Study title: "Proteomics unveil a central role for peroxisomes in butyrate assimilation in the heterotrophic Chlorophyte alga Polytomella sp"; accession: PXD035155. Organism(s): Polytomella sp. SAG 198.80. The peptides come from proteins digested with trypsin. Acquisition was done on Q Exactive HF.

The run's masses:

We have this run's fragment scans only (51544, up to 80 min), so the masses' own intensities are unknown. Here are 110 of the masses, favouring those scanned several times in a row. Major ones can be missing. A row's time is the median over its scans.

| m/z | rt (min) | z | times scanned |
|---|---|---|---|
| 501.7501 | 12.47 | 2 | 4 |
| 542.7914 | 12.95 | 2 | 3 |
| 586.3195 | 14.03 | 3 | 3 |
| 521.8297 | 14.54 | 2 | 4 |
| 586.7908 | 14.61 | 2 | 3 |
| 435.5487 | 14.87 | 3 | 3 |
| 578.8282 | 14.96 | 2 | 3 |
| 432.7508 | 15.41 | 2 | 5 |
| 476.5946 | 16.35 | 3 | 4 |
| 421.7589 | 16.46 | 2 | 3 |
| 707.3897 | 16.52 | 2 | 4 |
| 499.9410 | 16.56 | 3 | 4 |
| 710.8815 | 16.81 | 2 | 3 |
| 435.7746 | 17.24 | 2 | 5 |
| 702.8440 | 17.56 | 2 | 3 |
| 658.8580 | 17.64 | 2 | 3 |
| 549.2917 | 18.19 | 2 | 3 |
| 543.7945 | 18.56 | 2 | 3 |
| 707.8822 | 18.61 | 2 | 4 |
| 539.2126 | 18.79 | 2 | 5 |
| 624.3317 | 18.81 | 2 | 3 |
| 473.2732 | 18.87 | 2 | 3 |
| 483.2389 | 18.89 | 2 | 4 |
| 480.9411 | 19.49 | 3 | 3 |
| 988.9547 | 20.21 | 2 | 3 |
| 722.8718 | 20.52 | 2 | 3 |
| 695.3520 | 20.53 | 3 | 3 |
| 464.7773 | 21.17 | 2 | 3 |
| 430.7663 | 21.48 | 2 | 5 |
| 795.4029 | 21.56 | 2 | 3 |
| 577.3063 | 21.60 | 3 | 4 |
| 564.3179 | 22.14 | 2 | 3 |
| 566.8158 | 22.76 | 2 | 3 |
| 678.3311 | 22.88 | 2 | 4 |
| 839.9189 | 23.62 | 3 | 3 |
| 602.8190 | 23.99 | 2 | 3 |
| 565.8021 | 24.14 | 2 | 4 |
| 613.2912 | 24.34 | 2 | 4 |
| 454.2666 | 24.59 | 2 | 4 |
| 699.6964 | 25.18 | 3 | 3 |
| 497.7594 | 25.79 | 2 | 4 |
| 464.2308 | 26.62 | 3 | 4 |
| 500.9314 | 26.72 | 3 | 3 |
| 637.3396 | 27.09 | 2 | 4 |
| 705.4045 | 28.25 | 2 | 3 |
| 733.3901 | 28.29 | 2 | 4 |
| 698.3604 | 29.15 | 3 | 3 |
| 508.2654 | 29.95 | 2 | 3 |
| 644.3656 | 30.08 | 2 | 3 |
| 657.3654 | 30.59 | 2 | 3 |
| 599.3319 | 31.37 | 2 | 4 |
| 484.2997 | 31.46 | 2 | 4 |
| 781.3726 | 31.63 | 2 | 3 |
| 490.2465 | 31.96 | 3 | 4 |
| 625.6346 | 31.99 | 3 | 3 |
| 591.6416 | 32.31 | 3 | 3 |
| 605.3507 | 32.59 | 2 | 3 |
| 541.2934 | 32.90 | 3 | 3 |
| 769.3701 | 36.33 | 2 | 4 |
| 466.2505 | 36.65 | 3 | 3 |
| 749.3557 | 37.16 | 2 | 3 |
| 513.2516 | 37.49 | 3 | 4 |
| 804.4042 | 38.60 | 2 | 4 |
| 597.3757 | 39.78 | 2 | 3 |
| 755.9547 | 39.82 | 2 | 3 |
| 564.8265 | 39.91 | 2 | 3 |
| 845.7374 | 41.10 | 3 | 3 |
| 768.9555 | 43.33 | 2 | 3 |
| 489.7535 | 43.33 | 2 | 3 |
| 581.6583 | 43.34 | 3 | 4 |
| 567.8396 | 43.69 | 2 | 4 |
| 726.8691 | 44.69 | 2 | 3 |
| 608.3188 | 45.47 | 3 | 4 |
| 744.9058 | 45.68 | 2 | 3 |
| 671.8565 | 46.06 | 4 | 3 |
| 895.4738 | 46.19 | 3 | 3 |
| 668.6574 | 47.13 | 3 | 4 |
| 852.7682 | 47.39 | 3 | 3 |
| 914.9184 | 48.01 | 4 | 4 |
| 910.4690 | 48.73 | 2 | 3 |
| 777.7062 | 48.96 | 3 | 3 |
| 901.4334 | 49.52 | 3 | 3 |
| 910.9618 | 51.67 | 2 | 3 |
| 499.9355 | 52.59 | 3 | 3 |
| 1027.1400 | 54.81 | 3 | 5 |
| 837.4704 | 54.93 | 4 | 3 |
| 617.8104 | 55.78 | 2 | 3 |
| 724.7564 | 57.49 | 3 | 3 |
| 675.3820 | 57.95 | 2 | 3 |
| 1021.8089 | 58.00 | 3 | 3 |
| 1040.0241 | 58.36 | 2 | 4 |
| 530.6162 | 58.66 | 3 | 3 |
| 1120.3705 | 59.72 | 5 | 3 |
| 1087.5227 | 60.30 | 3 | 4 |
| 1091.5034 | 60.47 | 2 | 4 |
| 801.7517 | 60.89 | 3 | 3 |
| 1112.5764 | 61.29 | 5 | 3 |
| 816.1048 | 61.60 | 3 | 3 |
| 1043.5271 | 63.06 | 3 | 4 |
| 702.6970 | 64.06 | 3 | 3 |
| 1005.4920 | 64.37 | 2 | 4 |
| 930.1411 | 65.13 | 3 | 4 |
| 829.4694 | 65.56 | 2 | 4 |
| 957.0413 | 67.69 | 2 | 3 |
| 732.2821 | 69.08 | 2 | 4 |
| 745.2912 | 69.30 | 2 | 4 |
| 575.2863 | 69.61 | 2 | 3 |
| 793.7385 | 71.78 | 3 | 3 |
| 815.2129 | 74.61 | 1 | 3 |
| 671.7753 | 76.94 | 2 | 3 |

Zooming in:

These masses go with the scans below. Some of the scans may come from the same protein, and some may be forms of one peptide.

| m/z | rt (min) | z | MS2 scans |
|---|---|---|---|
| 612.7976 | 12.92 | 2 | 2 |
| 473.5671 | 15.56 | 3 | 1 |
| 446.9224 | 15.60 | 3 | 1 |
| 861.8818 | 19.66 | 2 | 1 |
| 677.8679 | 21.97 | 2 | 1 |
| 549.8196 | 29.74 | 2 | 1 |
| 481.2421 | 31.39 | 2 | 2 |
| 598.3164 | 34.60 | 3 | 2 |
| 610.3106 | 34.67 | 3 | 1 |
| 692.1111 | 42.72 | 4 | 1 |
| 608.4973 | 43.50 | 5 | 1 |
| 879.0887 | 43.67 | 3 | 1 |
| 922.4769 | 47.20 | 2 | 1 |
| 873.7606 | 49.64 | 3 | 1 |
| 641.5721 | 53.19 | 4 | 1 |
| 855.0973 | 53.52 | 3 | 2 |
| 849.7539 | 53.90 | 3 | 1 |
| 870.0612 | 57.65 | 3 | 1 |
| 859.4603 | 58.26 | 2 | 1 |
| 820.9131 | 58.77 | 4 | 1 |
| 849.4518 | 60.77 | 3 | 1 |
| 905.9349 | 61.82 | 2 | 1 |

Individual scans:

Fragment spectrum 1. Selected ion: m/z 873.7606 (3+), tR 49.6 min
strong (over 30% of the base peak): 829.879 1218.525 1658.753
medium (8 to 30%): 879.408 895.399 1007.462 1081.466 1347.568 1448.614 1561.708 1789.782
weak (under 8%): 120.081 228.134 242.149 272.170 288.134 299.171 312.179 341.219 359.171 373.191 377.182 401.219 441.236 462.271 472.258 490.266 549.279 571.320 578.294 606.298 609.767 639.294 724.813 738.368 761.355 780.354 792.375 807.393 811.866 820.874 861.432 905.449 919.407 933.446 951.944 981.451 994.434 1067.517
Interpreted peaks:
mz,ion
272.17,y_2 +PR
549.28,y_4 +YN
606.30,y_5 +G
792.38,y_6 +W
879.41,y_7 +S
994.43,y_8 +D
1081.47,y_9 +S
1218.53,y_10 +H
609.77,y_10++
1347.57,y_11 +E
1448.61,y_12 +T
724.81,y_12++
1561.71,y_13 +L
1658.75,y_14 +P
829.88,y_14++
1789.78,y_15 +M
895.40,y_15++
951.94,y_16++ +L
490.27,b_5
820.87,y_14-H2O++
1007.46,y_17-NH3++
401.22,b_4-H2O
472.26,b_5-H2O
571.32,b_6-H2O
905.45,b_17-H2O++
462.27,a_5
228.13,internal VQ
242.15,internal QL
299.17,internal AVQ
341.22,internal VQL
373.19,internal QLM
377.18,internal GFTA
441.24,internal PLTE
578.29,internal PLTEH
120.08,imm F
Top candidate: LGFTAVQLMPLTEHSDSWGYNPR
Confidence in the match: 99%
From: Glycosyl hydrolase family 13 catalytic domain-containing protein (PPAR00522_LOCUS14248, A0A7S0YJE6, Polytomella parva)

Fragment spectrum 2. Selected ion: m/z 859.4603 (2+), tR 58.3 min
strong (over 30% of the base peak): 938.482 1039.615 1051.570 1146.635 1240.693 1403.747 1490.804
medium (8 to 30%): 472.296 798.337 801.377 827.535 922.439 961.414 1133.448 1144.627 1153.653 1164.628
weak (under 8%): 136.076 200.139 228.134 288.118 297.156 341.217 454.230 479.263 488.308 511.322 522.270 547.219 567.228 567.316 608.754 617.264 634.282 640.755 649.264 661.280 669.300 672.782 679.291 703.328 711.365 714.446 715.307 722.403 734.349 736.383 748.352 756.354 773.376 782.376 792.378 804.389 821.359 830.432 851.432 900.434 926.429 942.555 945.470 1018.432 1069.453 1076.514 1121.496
Interpreted peaks:
mz,ion
714.45,y_6
827.54,y_7 +I
942.56,y_8 +D
1039.62,y_9 +P
1153.65,y_10 +N
1240.69,y_11 +S
1403.75,y_12 +Y
1490.80,y_13 +S
228.13,b_2 +NL
297.16,b_3-H2O
200.14,a_2
136.08,imm Y
Top candidate: NLSYSNPDILEALLR
Confidence in the match: 99%
From: Uroporphyrinogen decarboxylase (PPAR00522_LOCUS22717, A0A7S0VNL8, Polytomella parva)

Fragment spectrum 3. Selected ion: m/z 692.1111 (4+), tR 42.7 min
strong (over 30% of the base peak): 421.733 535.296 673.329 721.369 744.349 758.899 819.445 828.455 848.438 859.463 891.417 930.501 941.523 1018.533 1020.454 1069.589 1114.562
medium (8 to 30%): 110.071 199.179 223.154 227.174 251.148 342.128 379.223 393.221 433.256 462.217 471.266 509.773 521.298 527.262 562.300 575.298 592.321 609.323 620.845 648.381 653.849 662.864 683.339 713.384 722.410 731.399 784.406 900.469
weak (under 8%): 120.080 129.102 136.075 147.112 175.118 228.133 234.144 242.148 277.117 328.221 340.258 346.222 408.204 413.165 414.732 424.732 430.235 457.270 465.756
Interpreted peaks:
mz,ion
147.11,y_1 +K
234.14,y_2 +S
609.32,y_5 +FEV
722.41,y_6 +L
859.46,y_7 +H
430.24,y_7++
930.50,y_8 +A
465.76,y_8++
721.37,y_13++
251.15,b_2 +HI
648.38,b_6
393.22,b_7++ +H
421.73,b_8++ +G
941.52,b_9 +V
471.27,b_9++
1069.59,b_10 +Q
535.30,b_10++
662.86,b_13++ +PGT
129.10,y_1-H2O
346.22,b_3-H2O
575.30,b_11-NH3++
653.85,b_13-H2O++
223.15,a_2
199.18,internal IL-CO
227.17,internal IL
228.13,internal LN
242.15,internal AVA
277.12,internal FE
342.13,internal PED
413.17,internal PEDA
527.26,internal HLFE
110.07,imm H
120.08,imm F
Top candidate: HILNLGHGVQPGTPEDAVAHLFEVSK
Confidence in the match: 99%
From: Uroporphyrinogen decarboxylase (PPAR00522_LOCUS22717, A0A7S0VNL8, Polytomella parva)

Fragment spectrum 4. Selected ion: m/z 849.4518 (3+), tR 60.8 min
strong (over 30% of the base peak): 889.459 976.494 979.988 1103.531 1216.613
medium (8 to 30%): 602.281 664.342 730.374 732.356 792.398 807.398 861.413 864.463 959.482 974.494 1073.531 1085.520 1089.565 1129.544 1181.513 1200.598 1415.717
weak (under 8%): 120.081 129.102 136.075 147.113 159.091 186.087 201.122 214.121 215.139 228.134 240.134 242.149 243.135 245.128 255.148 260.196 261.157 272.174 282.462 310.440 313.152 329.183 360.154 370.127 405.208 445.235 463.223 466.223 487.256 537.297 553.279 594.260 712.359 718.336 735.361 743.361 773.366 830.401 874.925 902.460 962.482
Interpreted peaks:
mz,ion
147.11,y_1 +K
260.20,y_2 +I
664.34,y_6
792.40,y_8 +GA
889.46,y_9 +P
445.24,y_9++
976.49,y_10 +S
1089.57,y_11 +L
243.14,b_2 +EL
730.37,b_6
974.49,b_8 +PF
1103.53,b_9 +E
1216.61,b_10 +I
1200.60,b_22++
129.10,y_1-H2O
959.48,y_10-NH3
712.36,b_6-H2O
405.21,b_7-H2O++
1085.52,b_9-H2O
215.14,a_2
201.12,internal LS
242.15,internal LQ
245.13,internal PF
313.15,internal SPGA
329.18,internal QLS
360.15,internal PFD
487.26,internal PFEI
120.08,imm F
Top candidate: ELKPFDPFEILQLSPGASTSEIK
Confidence in the match: 99%
From: J domain-containing protein (PPAR00522_LOCUS2560, A0A7S0YEK2, Polytomella parva)

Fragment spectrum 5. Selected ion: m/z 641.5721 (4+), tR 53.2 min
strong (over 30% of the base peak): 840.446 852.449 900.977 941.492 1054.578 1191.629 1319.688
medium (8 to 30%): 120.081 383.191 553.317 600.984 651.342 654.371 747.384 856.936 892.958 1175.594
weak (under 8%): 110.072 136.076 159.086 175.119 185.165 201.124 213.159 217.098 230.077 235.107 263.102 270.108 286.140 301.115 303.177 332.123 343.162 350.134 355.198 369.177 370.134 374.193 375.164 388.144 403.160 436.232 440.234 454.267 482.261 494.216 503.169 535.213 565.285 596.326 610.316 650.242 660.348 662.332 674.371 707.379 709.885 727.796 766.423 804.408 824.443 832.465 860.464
Interpreted peaks:
mz,ion
175.12,y_1 +R
303.18,y_2 +Q
440.23,y_3 +H
553.32,y_4 +L
654.37,y_5 +T
840.45,y_6 +W
941.49,y_7 +T
1054.58,y_8 +L
1191.63,y_9 +H
596.33,y_9++
1319.69,y_10 +Q
660.35,y_10++
709.89,y_11++ +V
766.42,y_12++ +L
852.45,y_14++ +GD
900.98,y_15++ +P
600.98,y_15+++
263.10,b_2 +FD
350.13,b_3 +S
535.21,b_5 +AN
650.24,b_6 +D
651.34,y_10-H2O++
332.12,b_3-H2O
403.16,b_4-H2O
235.11,a_2
185.17,internal LV-CO
213.16,internal LV
230.08,internal ND
270.11,internal PGD
286.14,internal GDL
301.12,internal AND
343.16,internal NDL
383.19,internal DLPG
388.14,internal DSAN
482.26,internal PGDLV
610.32,internal PGDLVQ
110.07,imm H
120.08,imm F
Top candidate: FDSANDLPGDLVQHLTWTLHQR
Confidence in the match: 99%
From: Glycosyl hydrolase family 13 catalytic domain-containing protein (PPAR00522_LOCUS14248, A0A7S0YJE6, Polytomella parva)

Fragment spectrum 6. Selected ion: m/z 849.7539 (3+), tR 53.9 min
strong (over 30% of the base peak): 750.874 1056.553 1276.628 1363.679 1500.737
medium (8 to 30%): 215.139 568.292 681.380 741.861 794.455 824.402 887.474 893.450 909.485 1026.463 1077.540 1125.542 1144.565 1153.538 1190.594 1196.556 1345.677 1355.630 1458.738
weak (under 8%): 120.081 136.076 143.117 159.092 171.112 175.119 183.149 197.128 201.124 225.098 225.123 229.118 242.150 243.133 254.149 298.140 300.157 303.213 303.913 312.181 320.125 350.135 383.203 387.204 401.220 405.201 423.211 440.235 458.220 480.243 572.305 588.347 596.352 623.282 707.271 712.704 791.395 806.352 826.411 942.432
Interpreted peaks:
mz,ion
175.12,y_1 +R
312.18,y_2 +H
440.24,y_3 +Q
568.29,y_4 +Q
681.38,y_5 +I
794.46,y_6 +I
909.49,y_7 +D
1056.55,y_8 +F
1276.63,y_10 +GY
1363.68,y_11 +S
1500.74,y_12 +H
750.87,y_12++
893.45,y_14++ +WV
243.13,b_2 +EL
300.16,b_3 +G
423.21,y_3-NH3
1345.68,y_11-H2O
741.86,y_12-H2O++
791.40,y_13-H2O++
1144.57,y_19-NH3++
225.12,b_2-H2O
215.14,a_2
143.12,internal LG-CO
171.11,internal LG
201.12,internal SL
225.10,internal HS
229.12,internal DI
242.15,internal IQ
320.13,internal GFD
350.14,internal FDS
387.20,internal SLW
120.08,imm F
136.08,imm Y
159.09,imm W
Top candidate: ELGFDSLWVHSGYFDIIQQHR
Confidence in the match: 99%
From: Glycosyl hydrolase family 13 catalytic domain-containing protein (PPAR00522_LOCUS14248, A0A7S0YJE6, Polytomella parva)

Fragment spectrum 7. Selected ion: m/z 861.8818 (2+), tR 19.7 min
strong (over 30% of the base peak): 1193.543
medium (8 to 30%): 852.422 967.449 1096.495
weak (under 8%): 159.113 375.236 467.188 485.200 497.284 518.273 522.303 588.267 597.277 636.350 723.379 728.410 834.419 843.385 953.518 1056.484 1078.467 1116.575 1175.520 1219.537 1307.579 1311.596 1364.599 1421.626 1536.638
Interpreted peaks:
mz,ion
375.24,y_3 +SIR
522.30,y_4 +F
636.35,y_5 +N
723.38,y_6 +S
852.42,y_7 +E
967.45,y_8 +D
1096.50,y_9 +E
1193.54,y_10 +P
597.28,y_10++
1307.58,y_11 +N
1364.60,y_12 +G
1421.63,y_13 +G
1536.64,y_14 +D
834.42,y_7-H2O
1078.47,y_9-H2O
1175.52,y_10-H2O
588.27,y_10-H2O++
159.11,a_2
Top candidate: SVDGGNPEDESNFSIR
Confidence in the match: 99%
From: tRNA (guanine-N(7)-)-methyltransferase non-catalytic subunit (PPAR00522_LOCUS13096, A0A7S0V9T9, Polytomella parva)

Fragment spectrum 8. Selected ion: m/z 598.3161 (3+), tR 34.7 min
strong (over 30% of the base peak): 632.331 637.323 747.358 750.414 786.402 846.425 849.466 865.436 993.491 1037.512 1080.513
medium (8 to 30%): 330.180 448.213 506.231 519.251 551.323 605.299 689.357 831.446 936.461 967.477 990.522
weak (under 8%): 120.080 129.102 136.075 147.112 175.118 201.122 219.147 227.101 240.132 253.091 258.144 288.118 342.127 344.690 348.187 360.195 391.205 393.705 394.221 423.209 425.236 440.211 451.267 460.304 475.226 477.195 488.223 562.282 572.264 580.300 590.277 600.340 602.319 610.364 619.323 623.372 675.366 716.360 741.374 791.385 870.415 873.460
Interpreted peaks: no ion series assigned
Top candidate: not identified

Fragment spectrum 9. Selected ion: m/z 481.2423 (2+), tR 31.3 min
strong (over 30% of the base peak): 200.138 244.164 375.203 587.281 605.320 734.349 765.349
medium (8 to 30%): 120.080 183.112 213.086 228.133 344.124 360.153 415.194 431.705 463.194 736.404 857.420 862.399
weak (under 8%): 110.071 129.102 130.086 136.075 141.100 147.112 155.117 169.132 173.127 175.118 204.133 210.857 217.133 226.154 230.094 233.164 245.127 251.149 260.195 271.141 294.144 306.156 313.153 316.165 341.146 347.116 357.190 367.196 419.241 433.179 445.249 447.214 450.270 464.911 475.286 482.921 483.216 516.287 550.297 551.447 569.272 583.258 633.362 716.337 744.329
Interpreted peaks:
mz,ion
175.12,y_1 +R
306.16,y_2 +M
419.24,y_3 +L
605.32,y_4 +W
765.35,y_5 +C[Carbamidomethyl]
862.40,y_6 +P
431.71,y_6++
169.13,a_2
Top candidate: VPC[Carbamidomethyl]WLMR
Confidence in the match: 99%
From: Uroporphyrinogen decarboxylase (PPAR00522_LOCUS22717, A0A7S0VNL8, Polytomella parva)

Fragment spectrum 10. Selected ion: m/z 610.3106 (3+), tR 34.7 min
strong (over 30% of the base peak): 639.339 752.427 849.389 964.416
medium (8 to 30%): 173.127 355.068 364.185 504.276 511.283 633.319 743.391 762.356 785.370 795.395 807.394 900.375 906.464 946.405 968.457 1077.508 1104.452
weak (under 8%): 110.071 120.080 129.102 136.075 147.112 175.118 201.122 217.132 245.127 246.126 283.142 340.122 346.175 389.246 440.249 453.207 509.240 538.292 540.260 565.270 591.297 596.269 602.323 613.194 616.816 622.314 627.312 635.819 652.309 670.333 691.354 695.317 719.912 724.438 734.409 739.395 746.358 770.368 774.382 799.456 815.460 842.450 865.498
Interpreted peaks:
mz,ion
175.12,y_1 +R
389.25,y_3 +TL
504.28,y_4 +D
633.32,y_5 +E
762.36,y_6 +E
849.39,y_7 +S
964.42,y_8 +D
1077.51,y_9 +L
440.25,b_4
511.28,b_5 +A
639.34,b_6 +Q
752.43,b_7 +L
865.50,b_8 +L
946.41,y_8-H2O
622.31,b_6-NH3
734.41,b_7-H2O
Top candidate: KPDVAQLLDSEEDTLR
Confidence in the match: 99%
From: Glycosyl hydrolase family 13 catalytic domain-containing protein (PPAR00522_LOCUS14248, A0A7S0YJE6, Polytomella parva)

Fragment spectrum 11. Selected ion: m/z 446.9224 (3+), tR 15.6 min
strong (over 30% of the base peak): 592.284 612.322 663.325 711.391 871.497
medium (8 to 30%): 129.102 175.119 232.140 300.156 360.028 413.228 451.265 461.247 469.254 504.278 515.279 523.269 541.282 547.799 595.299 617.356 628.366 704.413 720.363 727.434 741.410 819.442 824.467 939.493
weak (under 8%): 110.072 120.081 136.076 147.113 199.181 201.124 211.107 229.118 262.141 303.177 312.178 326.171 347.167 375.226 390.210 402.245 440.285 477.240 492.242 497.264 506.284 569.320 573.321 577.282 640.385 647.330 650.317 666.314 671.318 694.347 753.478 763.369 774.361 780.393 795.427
Interpreted peaks:
mz,ion
175.12,y_1 +R
312.18,y_2 +H
413.23,y_3 +T
541.28,y_4 +Q
612.32,y_5 +A
711.39,y_6 +V
824.47,y_7 +L
939.49,y_8 +D
515.28,b_5
628.37,b_6 +L
727.43,b_7 +V
523.27,y_4-H2O
262.14,y_4-H2O++
595.30,y_5-NH3
461.25,y_8-H2O++
617.36,y_11-H2O++
201.12,internal DL-CO
229.12,internal DL
300.16,internal LAD
110.07,imm H
Top candidate: SKLADLVAQTHR
Confidence in the match: 95%
From: MICOS complex subunit MIC60 (PPAR00522_LOCUS6704, A0A7S0URZ6, Polytomella parva)

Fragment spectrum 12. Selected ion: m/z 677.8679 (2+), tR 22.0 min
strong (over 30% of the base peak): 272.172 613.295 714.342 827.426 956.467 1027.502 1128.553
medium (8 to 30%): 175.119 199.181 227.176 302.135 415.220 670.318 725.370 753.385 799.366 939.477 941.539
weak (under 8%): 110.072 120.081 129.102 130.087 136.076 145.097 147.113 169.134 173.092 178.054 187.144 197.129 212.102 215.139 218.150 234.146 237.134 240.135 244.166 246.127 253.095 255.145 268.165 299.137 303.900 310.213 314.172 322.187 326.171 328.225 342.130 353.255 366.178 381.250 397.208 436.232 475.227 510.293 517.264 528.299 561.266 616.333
Interpreted peaks:
mz,ion
175.12,y_1 +R
272.17,y_2 +P
613.30,y_5 +PED
714.34,y_6 +T
827.43,y_7 +I
956.47,y_8 +E
1027.50,y_9 +A
1128.55,y_10 +T
227.18,b_2 +IL
328.23,b_3 +T
528.30,b_5 +AE
255.15,y_2-NH3
310.21,b_3-H2O
381.25,b_4-H2O
510.29,b_5-H2O
199.18,a_2
145.10,internal TA-CO
173.09,internal TA
187.14,internal LT-CO
197.13,internal LT-H2O
215.14,internal LT
302.14,internal TAE
314.17,internal AEI
342.13,internal PED
415.22,internal LTAE
Top candidate: ILTAEITPEDPR
Confidence in the match: 99%
From: Glycosyl hydrolase family 13 catalytic domain-containing protein (PPAR00522_LOCUS14248, A0A7S0YJE6, Polytomella parva)

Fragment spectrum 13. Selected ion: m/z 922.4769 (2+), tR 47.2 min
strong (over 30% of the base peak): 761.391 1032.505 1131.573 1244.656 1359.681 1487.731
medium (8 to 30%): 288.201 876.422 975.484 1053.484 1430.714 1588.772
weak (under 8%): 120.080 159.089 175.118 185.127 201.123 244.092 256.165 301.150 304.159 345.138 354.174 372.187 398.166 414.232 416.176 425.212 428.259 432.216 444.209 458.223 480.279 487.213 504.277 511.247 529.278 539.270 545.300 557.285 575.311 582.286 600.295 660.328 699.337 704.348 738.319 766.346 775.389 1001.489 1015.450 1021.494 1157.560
Interpreted peaks:
mz,ion
175.12,y_1 +R
288.20,y_2 +L
504.28,y_4 +TD
575.31,y_5 +A
761.39,y_6 +W
876.42,y_7 +D
975.48,y_8 +V
1032.51,y_9 +G
1131.57,y_10 +V
1244.66,y_11 +I
1359.68,y_12 +D
1430.71,y_13 +A
1487.73,y_14 +G
185.13,b_2 +IA
256.17,b_3 +A
414.23,b_5 +TG
600.30,b_7 +AD
557.29,y_10-H2O++
582.29,b_7-H2O
244.09,internal GAD
301.15,internal AATG
345.14,internal TGAD
159.09,imm W
Top candidate: IAATGADIVGVDWATDLR
Confidence in the match: 99%
From: Uroporphyrinogen decarboxylase (PPAR00522_LOCUS22717, A0A7S0VNL8, Polytomella parva)

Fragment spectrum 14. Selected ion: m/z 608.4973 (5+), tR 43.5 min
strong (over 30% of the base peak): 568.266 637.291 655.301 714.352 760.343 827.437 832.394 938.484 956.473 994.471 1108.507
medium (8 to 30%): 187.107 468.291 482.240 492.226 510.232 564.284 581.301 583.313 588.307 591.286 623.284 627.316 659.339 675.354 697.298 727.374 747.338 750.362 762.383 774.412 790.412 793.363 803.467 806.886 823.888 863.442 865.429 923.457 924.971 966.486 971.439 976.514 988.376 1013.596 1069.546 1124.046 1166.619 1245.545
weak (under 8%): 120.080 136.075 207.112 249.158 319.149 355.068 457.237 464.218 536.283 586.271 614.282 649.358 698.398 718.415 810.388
Interpreted peaks:
mz,ion
614.28,y_4
727.37,y_5 +L
971.44,y_7 +ED
1108.51,y_8 +H
1245.55,y_9 +H
623.28,y_9++
747.34,y_11++ +TF
832.39,y_13++ +GL
823.89,y_13-NH3++
956.47,b_18-H2O++
187.11,a_2
120.08,imm F
136.08,imm Y
Top candidate: DVSFSQKPVSDALGLTFHHEDLEFYR at M+1
Confidence in the match: 75%
Competing matches: DVSFSQ[Deamidated]KPVSDALGLTFHHEDLEFYR 15%
Either deamidation, or the instrument picked a heavier isotope.
From: Glycosyl hydrolase family 13 catalytic domain-containing protein (PPAR00522_LOCUS14248, A0A7S0YJE6, Polytomella parva)

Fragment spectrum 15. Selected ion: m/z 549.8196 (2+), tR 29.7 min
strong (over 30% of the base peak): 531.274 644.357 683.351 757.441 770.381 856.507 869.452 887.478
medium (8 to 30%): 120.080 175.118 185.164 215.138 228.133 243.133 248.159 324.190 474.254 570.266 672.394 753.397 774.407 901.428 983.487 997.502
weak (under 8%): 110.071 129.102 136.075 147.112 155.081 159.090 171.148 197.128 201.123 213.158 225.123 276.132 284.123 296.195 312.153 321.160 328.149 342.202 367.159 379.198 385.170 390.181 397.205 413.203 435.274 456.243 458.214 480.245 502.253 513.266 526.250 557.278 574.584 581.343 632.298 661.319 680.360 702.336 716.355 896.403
Interpreted peaks:
mz,ion
147.11,y_1 +K
248.16,y_2 +T
474.25,y_4 +PE
531.27,y_5 +G
644.36,y_6 +L
757.44,y_7 +L
856.51,y_8 +V
243.13,b_2 +EL
342.20,b_3 +V
129.10,y_1-H2O
456.24,y_4-H2O
513.27,y_5-H2O
225.12,b_2-H2O
324.19,b_3-H2O
215.14,a_2
155.08,internal GP
185.16,internal LV-CO
213.16,internal LV
284.12,internal GPE
328.15,internal PET
385.17,internal GPET
397.21,internal LGPE
Top candidate: ELVLLGPETK
Confidence in the match: 99%
From: Uncharacterized protein (PPAR00522_LOCUS9741, A0A7S0YCZ1, Polytomella parva)

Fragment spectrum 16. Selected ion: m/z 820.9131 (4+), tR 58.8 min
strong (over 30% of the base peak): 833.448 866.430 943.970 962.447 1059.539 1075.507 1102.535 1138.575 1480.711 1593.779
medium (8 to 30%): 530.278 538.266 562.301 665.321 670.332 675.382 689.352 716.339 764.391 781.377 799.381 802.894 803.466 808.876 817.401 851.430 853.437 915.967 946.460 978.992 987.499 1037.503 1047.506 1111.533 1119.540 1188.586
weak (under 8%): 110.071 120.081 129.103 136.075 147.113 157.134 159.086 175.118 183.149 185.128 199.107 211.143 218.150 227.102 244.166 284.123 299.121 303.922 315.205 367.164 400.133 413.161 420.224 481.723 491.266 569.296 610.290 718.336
Interpreted peaks:
mz,ion
147.11,y_1 +K
218.15,y_2 +A
420.22,y_4 +AM
491.27,y_5 +A
562.30,y_6 +A
675.38,y_7 +L
833.45,y_9 +GT
1059.54,y_11 +PE
530.28,y_11++
670.33,b_6
799.38,b_7 +E
962.45,b_8 +Y
481.72,b_8++
1075.51,b_9 +I
538.27,b_9++
1188.59,b_10 +I
1480.71,b_12 +YE
1593.78,b_13 +L
943.97,b_16++ +HVG
987.50,b_17++ +S
1111.53,b_19++ +FT
129.10,y_1-H2O
689.35,y_14-NH3++
781.38,b_7-H2O
978.99,b_17-NH3++
1102.54,b_19-H2O++
157.13,internal LA-CO
185.13,internal LA
199.11,internal TP
227.10,internal PE
284.12,internal PEG
569.30,internal PEGTLA
110.07,imm H
120.08,imm F
136.08,imm Y
Top candidate: GPRPFDEYIIYELHVGSFTPEGTLAAAMAK
Confidence in the match: 99%
From: Glycosyl hydrolase family 13 catalytic domain-containing protein (PPAR00522_LOCUS14248, A0A7S0YJE6, Polytomella parva)

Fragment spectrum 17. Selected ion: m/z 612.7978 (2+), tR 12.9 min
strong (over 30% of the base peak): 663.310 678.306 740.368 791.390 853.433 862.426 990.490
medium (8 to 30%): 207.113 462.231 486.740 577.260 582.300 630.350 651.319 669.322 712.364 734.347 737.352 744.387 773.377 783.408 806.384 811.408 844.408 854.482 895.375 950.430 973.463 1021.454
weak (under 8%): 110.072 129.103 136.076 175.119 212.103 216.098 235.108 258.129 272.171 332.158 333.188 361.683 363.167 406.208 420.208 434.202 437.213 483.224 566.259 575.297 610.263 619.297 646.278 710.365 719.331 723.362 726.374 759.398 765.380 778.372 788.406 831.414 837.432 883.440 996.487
Interpreted peaks:
mz,ion
175.12,y_1 +R
333.19,y_3 +AS
462.23,y_4 +E
577.26,y_5 +D
678.31,y_6 +T
791.39,y_7 +L
862.43,y_8 +A
990.49,y_9 +Q
235.11,b_2 +AY
363.17,b_3 +Q
434.20,b_4 +A
773.38,y_7-H2O
973.46,y_9-NH3
486.74,y_9-H2O++
207.11,a_2
406.21,a_4
136.08,imm Y
Top candidate: AYQALTDEASR
Confidence in the match: 99%
From: J domain-containing protein (PPAR00522_LOCUS2560, A0A7S0YEK2, Polytomella parva)

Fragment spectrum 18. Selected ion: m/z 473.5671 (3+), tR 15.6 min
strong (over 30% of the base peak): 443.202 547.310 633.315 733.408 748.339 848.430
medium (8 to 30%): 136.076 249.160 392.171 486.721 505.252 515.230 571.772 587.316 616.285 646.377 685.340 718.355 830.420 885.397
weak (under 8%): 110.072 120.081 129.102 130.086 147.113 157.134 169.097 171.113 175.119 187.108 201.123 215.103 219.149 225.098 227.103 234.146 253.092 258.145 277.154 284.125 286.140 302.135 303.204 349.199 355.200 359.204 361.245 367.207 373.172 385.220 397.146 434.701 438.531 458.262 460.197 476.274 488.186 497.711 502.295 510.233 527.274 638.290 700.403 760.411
Interpreted peaks:
mz,ion
175.12,y_1 +R
392.17,y_3 +GC[Carbamidomethyl]
505.25,y_4 +I
633.32,y_5 +Q
748.34,y_6 +D
885.40,y_7 +H
443.20,y_7++
486.72,y_8++ +S
515.23,y_9++ +G
571.77,y_10++ +L
277.15,b_2 +YL
616.29,y_5-NH3
249.16,a_2
171.11,internal LG
225.10,internal SH
253.09,internal HD
258.15,internal LGS
397.15,internal GSHD
110.07,imm H
136.08,imm Y
Top candidate: YLLGSHDQIGC[Carbamidomethyl]R
Confidence in the match: 99%
From: Glycosyl hydrolase family 13 catalytic domain-containing protein (PPAR00522_LOCUS14248, A0A7S0YJE6, Polytomella parva)

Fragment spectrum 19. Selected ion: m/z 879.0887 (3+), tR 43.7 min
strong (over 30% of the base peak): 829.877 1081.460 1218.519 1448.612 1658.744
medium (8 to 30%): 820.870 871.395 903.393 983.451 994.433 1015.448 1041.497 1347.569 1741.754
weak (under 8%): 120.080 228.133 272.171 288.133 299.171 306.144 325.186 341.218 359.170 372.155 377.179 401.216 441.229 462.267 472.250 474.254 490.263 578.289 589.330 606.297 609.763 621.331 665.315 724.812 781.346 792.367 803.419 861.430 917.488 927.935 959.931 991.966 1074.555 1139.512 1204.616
Relative to scan 1, the neutral mass is about 15.98 Da heavier. The peaks in common include that scan's y_9, y_10, y_10++, y_11, y_12, y_12++, y_14 and y_14++. Moved by the same mass, divided by the ion's charge: scan 1's y_15++ to 903.39, y_16++ to 959.93.
Interpreted peaks:
mz,ion
272.17,y_2 +PR
606.30,y_5 +GYN
792.37,y_6 +W
994.43,y_8 +DS
1081.46,y_9 +S
1218.52,y_10 +H
609.76,y_10++
1347.57,y_11 +E
1448.61,y_12 +T
724.81,y_12++
781.35,y_13++ +L
1658.74,y_14 +P
829.88,y_14++
903.39,y_15++ +M[Oxidation]
959.93,y_16++ +L
490.26,b_5
589.33,b_6 +V
1074.56,b_10
820.87,y_14-H2O++
871.40,y_15-CH4SO++
927.94,y_16-CH4SO++
1015.45,y_17-NH3++
401.22,b_4-H2O
472.25,b_5-H2O
462.27,a_5
228.13,internal VQ
288.13,internal GFT-H2O
299.17,internal AVQ
306.14,internal GFT
341.22,internal VQL
377.18,internal GFTA
441.23,internal PLTE
578.29,internal PLTEH
120.08,imm F
Top candidate: LGFTAVQLM[Oxidation]PLTEHSDSWGYNPR
Confidence in the match: 99%
From: Glycosyl hydrolase family 13 catalytic domain-containing protein (PPAR00522_LOCUS14248, A0A7S0YJE6, Polytomella parva)

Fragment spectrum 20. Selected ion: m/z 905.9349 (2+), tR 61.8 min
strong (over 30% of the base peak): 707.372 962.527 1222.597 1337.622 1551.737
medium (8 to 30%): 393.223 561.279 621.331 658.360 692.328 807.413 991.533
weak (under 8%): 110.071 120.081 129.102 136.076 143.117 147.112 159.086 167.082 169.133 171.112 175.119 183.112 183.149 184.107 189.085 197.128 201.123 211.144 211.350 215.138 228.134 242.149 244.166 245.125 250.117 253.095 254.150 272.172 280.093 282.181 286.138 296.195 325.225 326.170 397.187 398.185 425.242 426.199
Interpreted peaks:
mz,ion
175.12,y_1 +R
393.22,y_3 +AF
621.33,y_5 +LD
807.41,y_6 +W
991.53,y_8 +AI
1222.60,y_10 +AC[Carbamidomethyl]
1337.62,y_11 +D
1551.74,y_13 +TL
197.13,internal TL-H2O
215.14,internal TL
120.08,imm F
Top candidate: QMTLDAC[Carbamidomethyl]AIWLDAFR
Confidence in the match: 99%
From: Glycosyl hydrolase family 13 catalytic domain-containing protein (PPAR00522_LOCUS14248, A0A7S0YJE6, Polytomella parva)

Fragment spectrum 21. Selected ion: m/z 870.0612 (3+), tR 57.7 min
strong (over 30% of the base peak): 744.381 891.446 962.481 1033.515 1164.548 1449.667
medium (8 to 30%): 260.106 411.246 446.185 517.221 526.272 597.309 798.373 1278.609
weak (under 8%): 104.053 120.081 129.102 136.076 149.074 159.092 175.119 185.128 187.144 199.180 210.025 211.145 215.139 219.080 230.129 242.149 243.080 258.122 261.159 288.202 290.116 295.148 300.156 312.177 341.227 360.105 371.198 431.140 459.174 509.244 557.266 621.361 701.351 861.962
Interpreted peaks:
mz,ion
175.12,y_1 +R
312.18,y_2 +H
411.25,y_3 +V
526.27,y_4 +D
597.31,y_5 +A
744.38,y_6 +F
891.45,y_7 +F
962.48,y_8 +A
1033.52,y_9 +A
1164.55,y_10 +M
1278.61,y_11 +N
1449.67,y_13 +GN
260.11,b_2 +MQ
446.19,b_3 +W
517.22,b_4 +A
295.15,y_2-NH3
509.24,y_4-NH3
243.08,b_2-NH3
185.13,internal AL
230.13,internal WA-CO
258.12,internal WA
300.16,internal LAD
360.11,internal DDE
431.14,internal ADDE
459.17,internal DDEV
104.05,imm M
120.08,imm F
159.09,imm W
Top candidate: MQWALADDEVGNNMAAFFADVHR
Confidence in the match: 99%
From: Glycosyl hydrolase family 13 catalytic domain-containing protein (PPAR00522_LOCUS14248, A0A7S0YJE6, Polytomella parva)

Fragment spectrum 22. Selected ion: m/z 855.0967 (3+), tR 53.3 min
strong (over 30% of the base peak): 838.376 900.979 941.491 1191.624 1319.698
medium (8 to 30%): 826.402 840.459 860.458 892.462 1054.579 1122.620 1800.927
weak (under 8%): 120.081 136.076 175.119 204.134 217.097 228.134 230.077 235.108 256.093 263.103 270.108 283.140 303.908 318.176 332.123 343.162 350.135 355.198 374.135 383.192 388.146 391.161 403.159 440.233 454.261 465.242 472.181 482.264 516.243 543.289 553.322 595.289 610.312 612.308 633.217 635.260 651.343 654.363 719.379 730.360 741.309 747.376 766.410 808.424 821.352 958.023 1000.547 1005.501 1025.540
Same neutral mass as scan 5, in a different charge state and at about the same time. The peaks in common include scan 5's y_4, y_5, y_6, y_7, y_8, y_9, y_10 and y_15++.
Interpreted peaks:
mz,ion
175.12,y_1 +R
440.23,y_3 +HQ
553.32,y_4 +L
654.36,y_5 +T
840.46,y_6 +W
941.49,y_7 +T
1054.58,y_8 +L
1191.62,y_9 +H
1319.70,y_10 +Q
1800.93,y_15
900.98,y_15++
263.10,b_2 +FD
350.14,b_3 +S
651.34,y_10-H2O++
892.46,y_15-NH3++
332.12,b_3-H2O
403.16,b_4-H2O
633.22,b_6-NH3
235.11,a_2
228.13,internal VQ
230.08,internal ND
270.11,internal PGD
343.16,internal NDL
383.19,internal DLPG
388.15,internal DSAN
482.26,internal PGDLV
120.08,imm F
Top candidate: FDSANDLPGDLVQHLTWTLHQR
Confidence in the match: 99%
From: Glycosyl hydrolase family 13 catalytic domain-containing protein (PPAR00522_LOCUS14248, A0A7S0YJE6, Polytomella parva)

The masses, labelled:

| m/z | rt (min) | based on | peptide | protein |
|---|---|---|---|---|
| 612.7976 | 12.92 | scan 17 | AYQALTDEASR | J domain-containing protein (A0A7S0YEK2) |
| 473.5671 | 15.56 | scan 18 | YLLGSHDQIGC[Carbamidomethyl]R | Glycosyl hydrolase family 13 catalytic domain-containing protein (A0A7S0YJE6) |
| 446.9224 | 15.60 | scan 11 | SKLADLVAQTHR | MICOS complex subunit MIC60 (A0A7S0URZ6) |
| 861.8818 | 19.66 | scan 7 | SVDGGNPEDESNFSIR | tRNA (guanine-N(7)-)-methyltransferase non-catalytic subunit (A0A7S0V9T9) |
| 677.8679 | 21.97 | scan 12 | ILTAEITPEDPR | Glycosyl hydrolase family 13 catalytic domain-containing protein (A0A7S0YJE6) |
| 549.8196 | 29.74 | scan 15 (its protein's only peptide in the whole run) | ELVLLGPETK | Uncharacterized protein (A0A7S0YCZ1) (rests on one peptide) |
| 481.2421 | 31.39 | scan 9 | VPC[Carbamidomethyl]WLMR | Uroporphyrinogen decarboxylase (A0A7S0VNL8) |
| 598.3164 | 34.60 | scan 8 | unknown | - |
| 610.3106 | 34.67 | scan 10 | KPDVAQLLDSEEDTLR | Glycosyl hydrolase family 13 catalytic domain-containing protein (A0A7S0YJE6) |
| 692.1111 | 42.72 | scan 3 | HILNLGHGVQPGTPEDAVAHLFEVSK | Uroporphyrinogen decarboxylase (A0A7S0VNL8) |
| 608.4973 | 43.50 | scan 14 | DVSFSQKPVSDALGLTFHHEDLEFYR at M+1 (uncertain) | Glycosyl hydrolase family 13 catalytic domain-containing protein (A0A7S0YJE6) |
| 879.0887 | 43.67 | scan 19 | LGFTAVQLM[Oxidation]PLTEHSDSWGYNPR | Glycosyl hydrolase family 13 catalytic domain-containing protein (A0A7S0YJE6) |
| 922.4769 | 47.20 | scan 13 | IAATGADIVGVDWATDLR | Uroporphyrinogen decarboxylase (A0A7S0VNL8) |
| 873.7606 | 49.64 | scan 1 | LGFTAVQLMPLTEHSDSWGYNPR | Glycosyl hydrolase family 13 catalytic domain-containing protein (A0A7S0YJE6) |
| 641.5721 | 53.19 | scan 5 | FDSANDLPGDLVQHLTWTLHQR | Glycosyl hydrolase family 13 catalytic domain-containing protein (A0A7S0YJE6) |
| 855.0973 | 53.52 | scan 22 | FDSANDLPGDLVQHLTWTLHQR | Glycosyl hydrolase family 13 catalytic domain-containing protein (A0A7S0YJE6) |
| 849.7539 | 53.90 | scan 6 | ELGFDSLWVHSGYFDIIQQHR | Glycosyl hydrolase family 13 catalytic domain-containing protein (A0A7S0YJE6) |
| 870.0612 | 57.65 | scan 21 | MQWALADDEVGNNMAAFFADVHR | Glycosyl hydrolase family 13 catalytic domain-containing protein (A0A7S0YJE6) |
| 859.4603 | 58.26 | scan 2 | NLSYSNPDILEALLR | Uroporphyrinogen decarboxylase (A0A7S0VNL8) |
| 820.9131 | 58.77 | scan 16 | GPRPFDEYIIYELHVGSFTPEGTLAAAMAK | Glycosyl hydrolase family 13 catalytic domain-containing protein (A0A7S0YJE6) |
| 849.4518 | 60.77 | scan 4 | ELKPFDPFEILQLSPGASTSEIK | J domain-containing protein (A0A7S0YEK2) |
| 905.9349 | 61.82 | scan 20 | QMTLDAC[Carbamidomethyl]AIWLDAFR | Glycosyl hydrolase family 13 catalytic domain-containing protein (A0A7S0YJE6) |

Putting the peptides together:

- Scans 1, 5, 6, 10, 12, 14, 16, 18, 19, 20, 21 and 22: 10 peptides of Glycosyl hydrolase family 13 catalytic domain-containing protein (PPAR00522_LOCUS14248, A0A7S0YJE6, Polytomella parva). These scans cover residues 126-167, 303-332, 339-361, 444-458, 464-485, 490-501, 505-525, 565-576 and 649-671 of its 784 residues.
- Scans 2, 3, 9 and 13: 4 peptides of Uroporphyrinogen decarboxylase (PPAR00522_LOCUS22717, A0A7S0VNL8, Polytomella parva). These scans cover residues 72-78, 219-233, 307-324 and 376-401 of its 409 residues.
- Scans 4 and 17: 2 peptides of J domain-containing protein (PPAR00522_LOCUS2560, A0A7S0YEK2, Polytomella parva). These scans cover residues 106-128 and 159-169 of its 738 residues.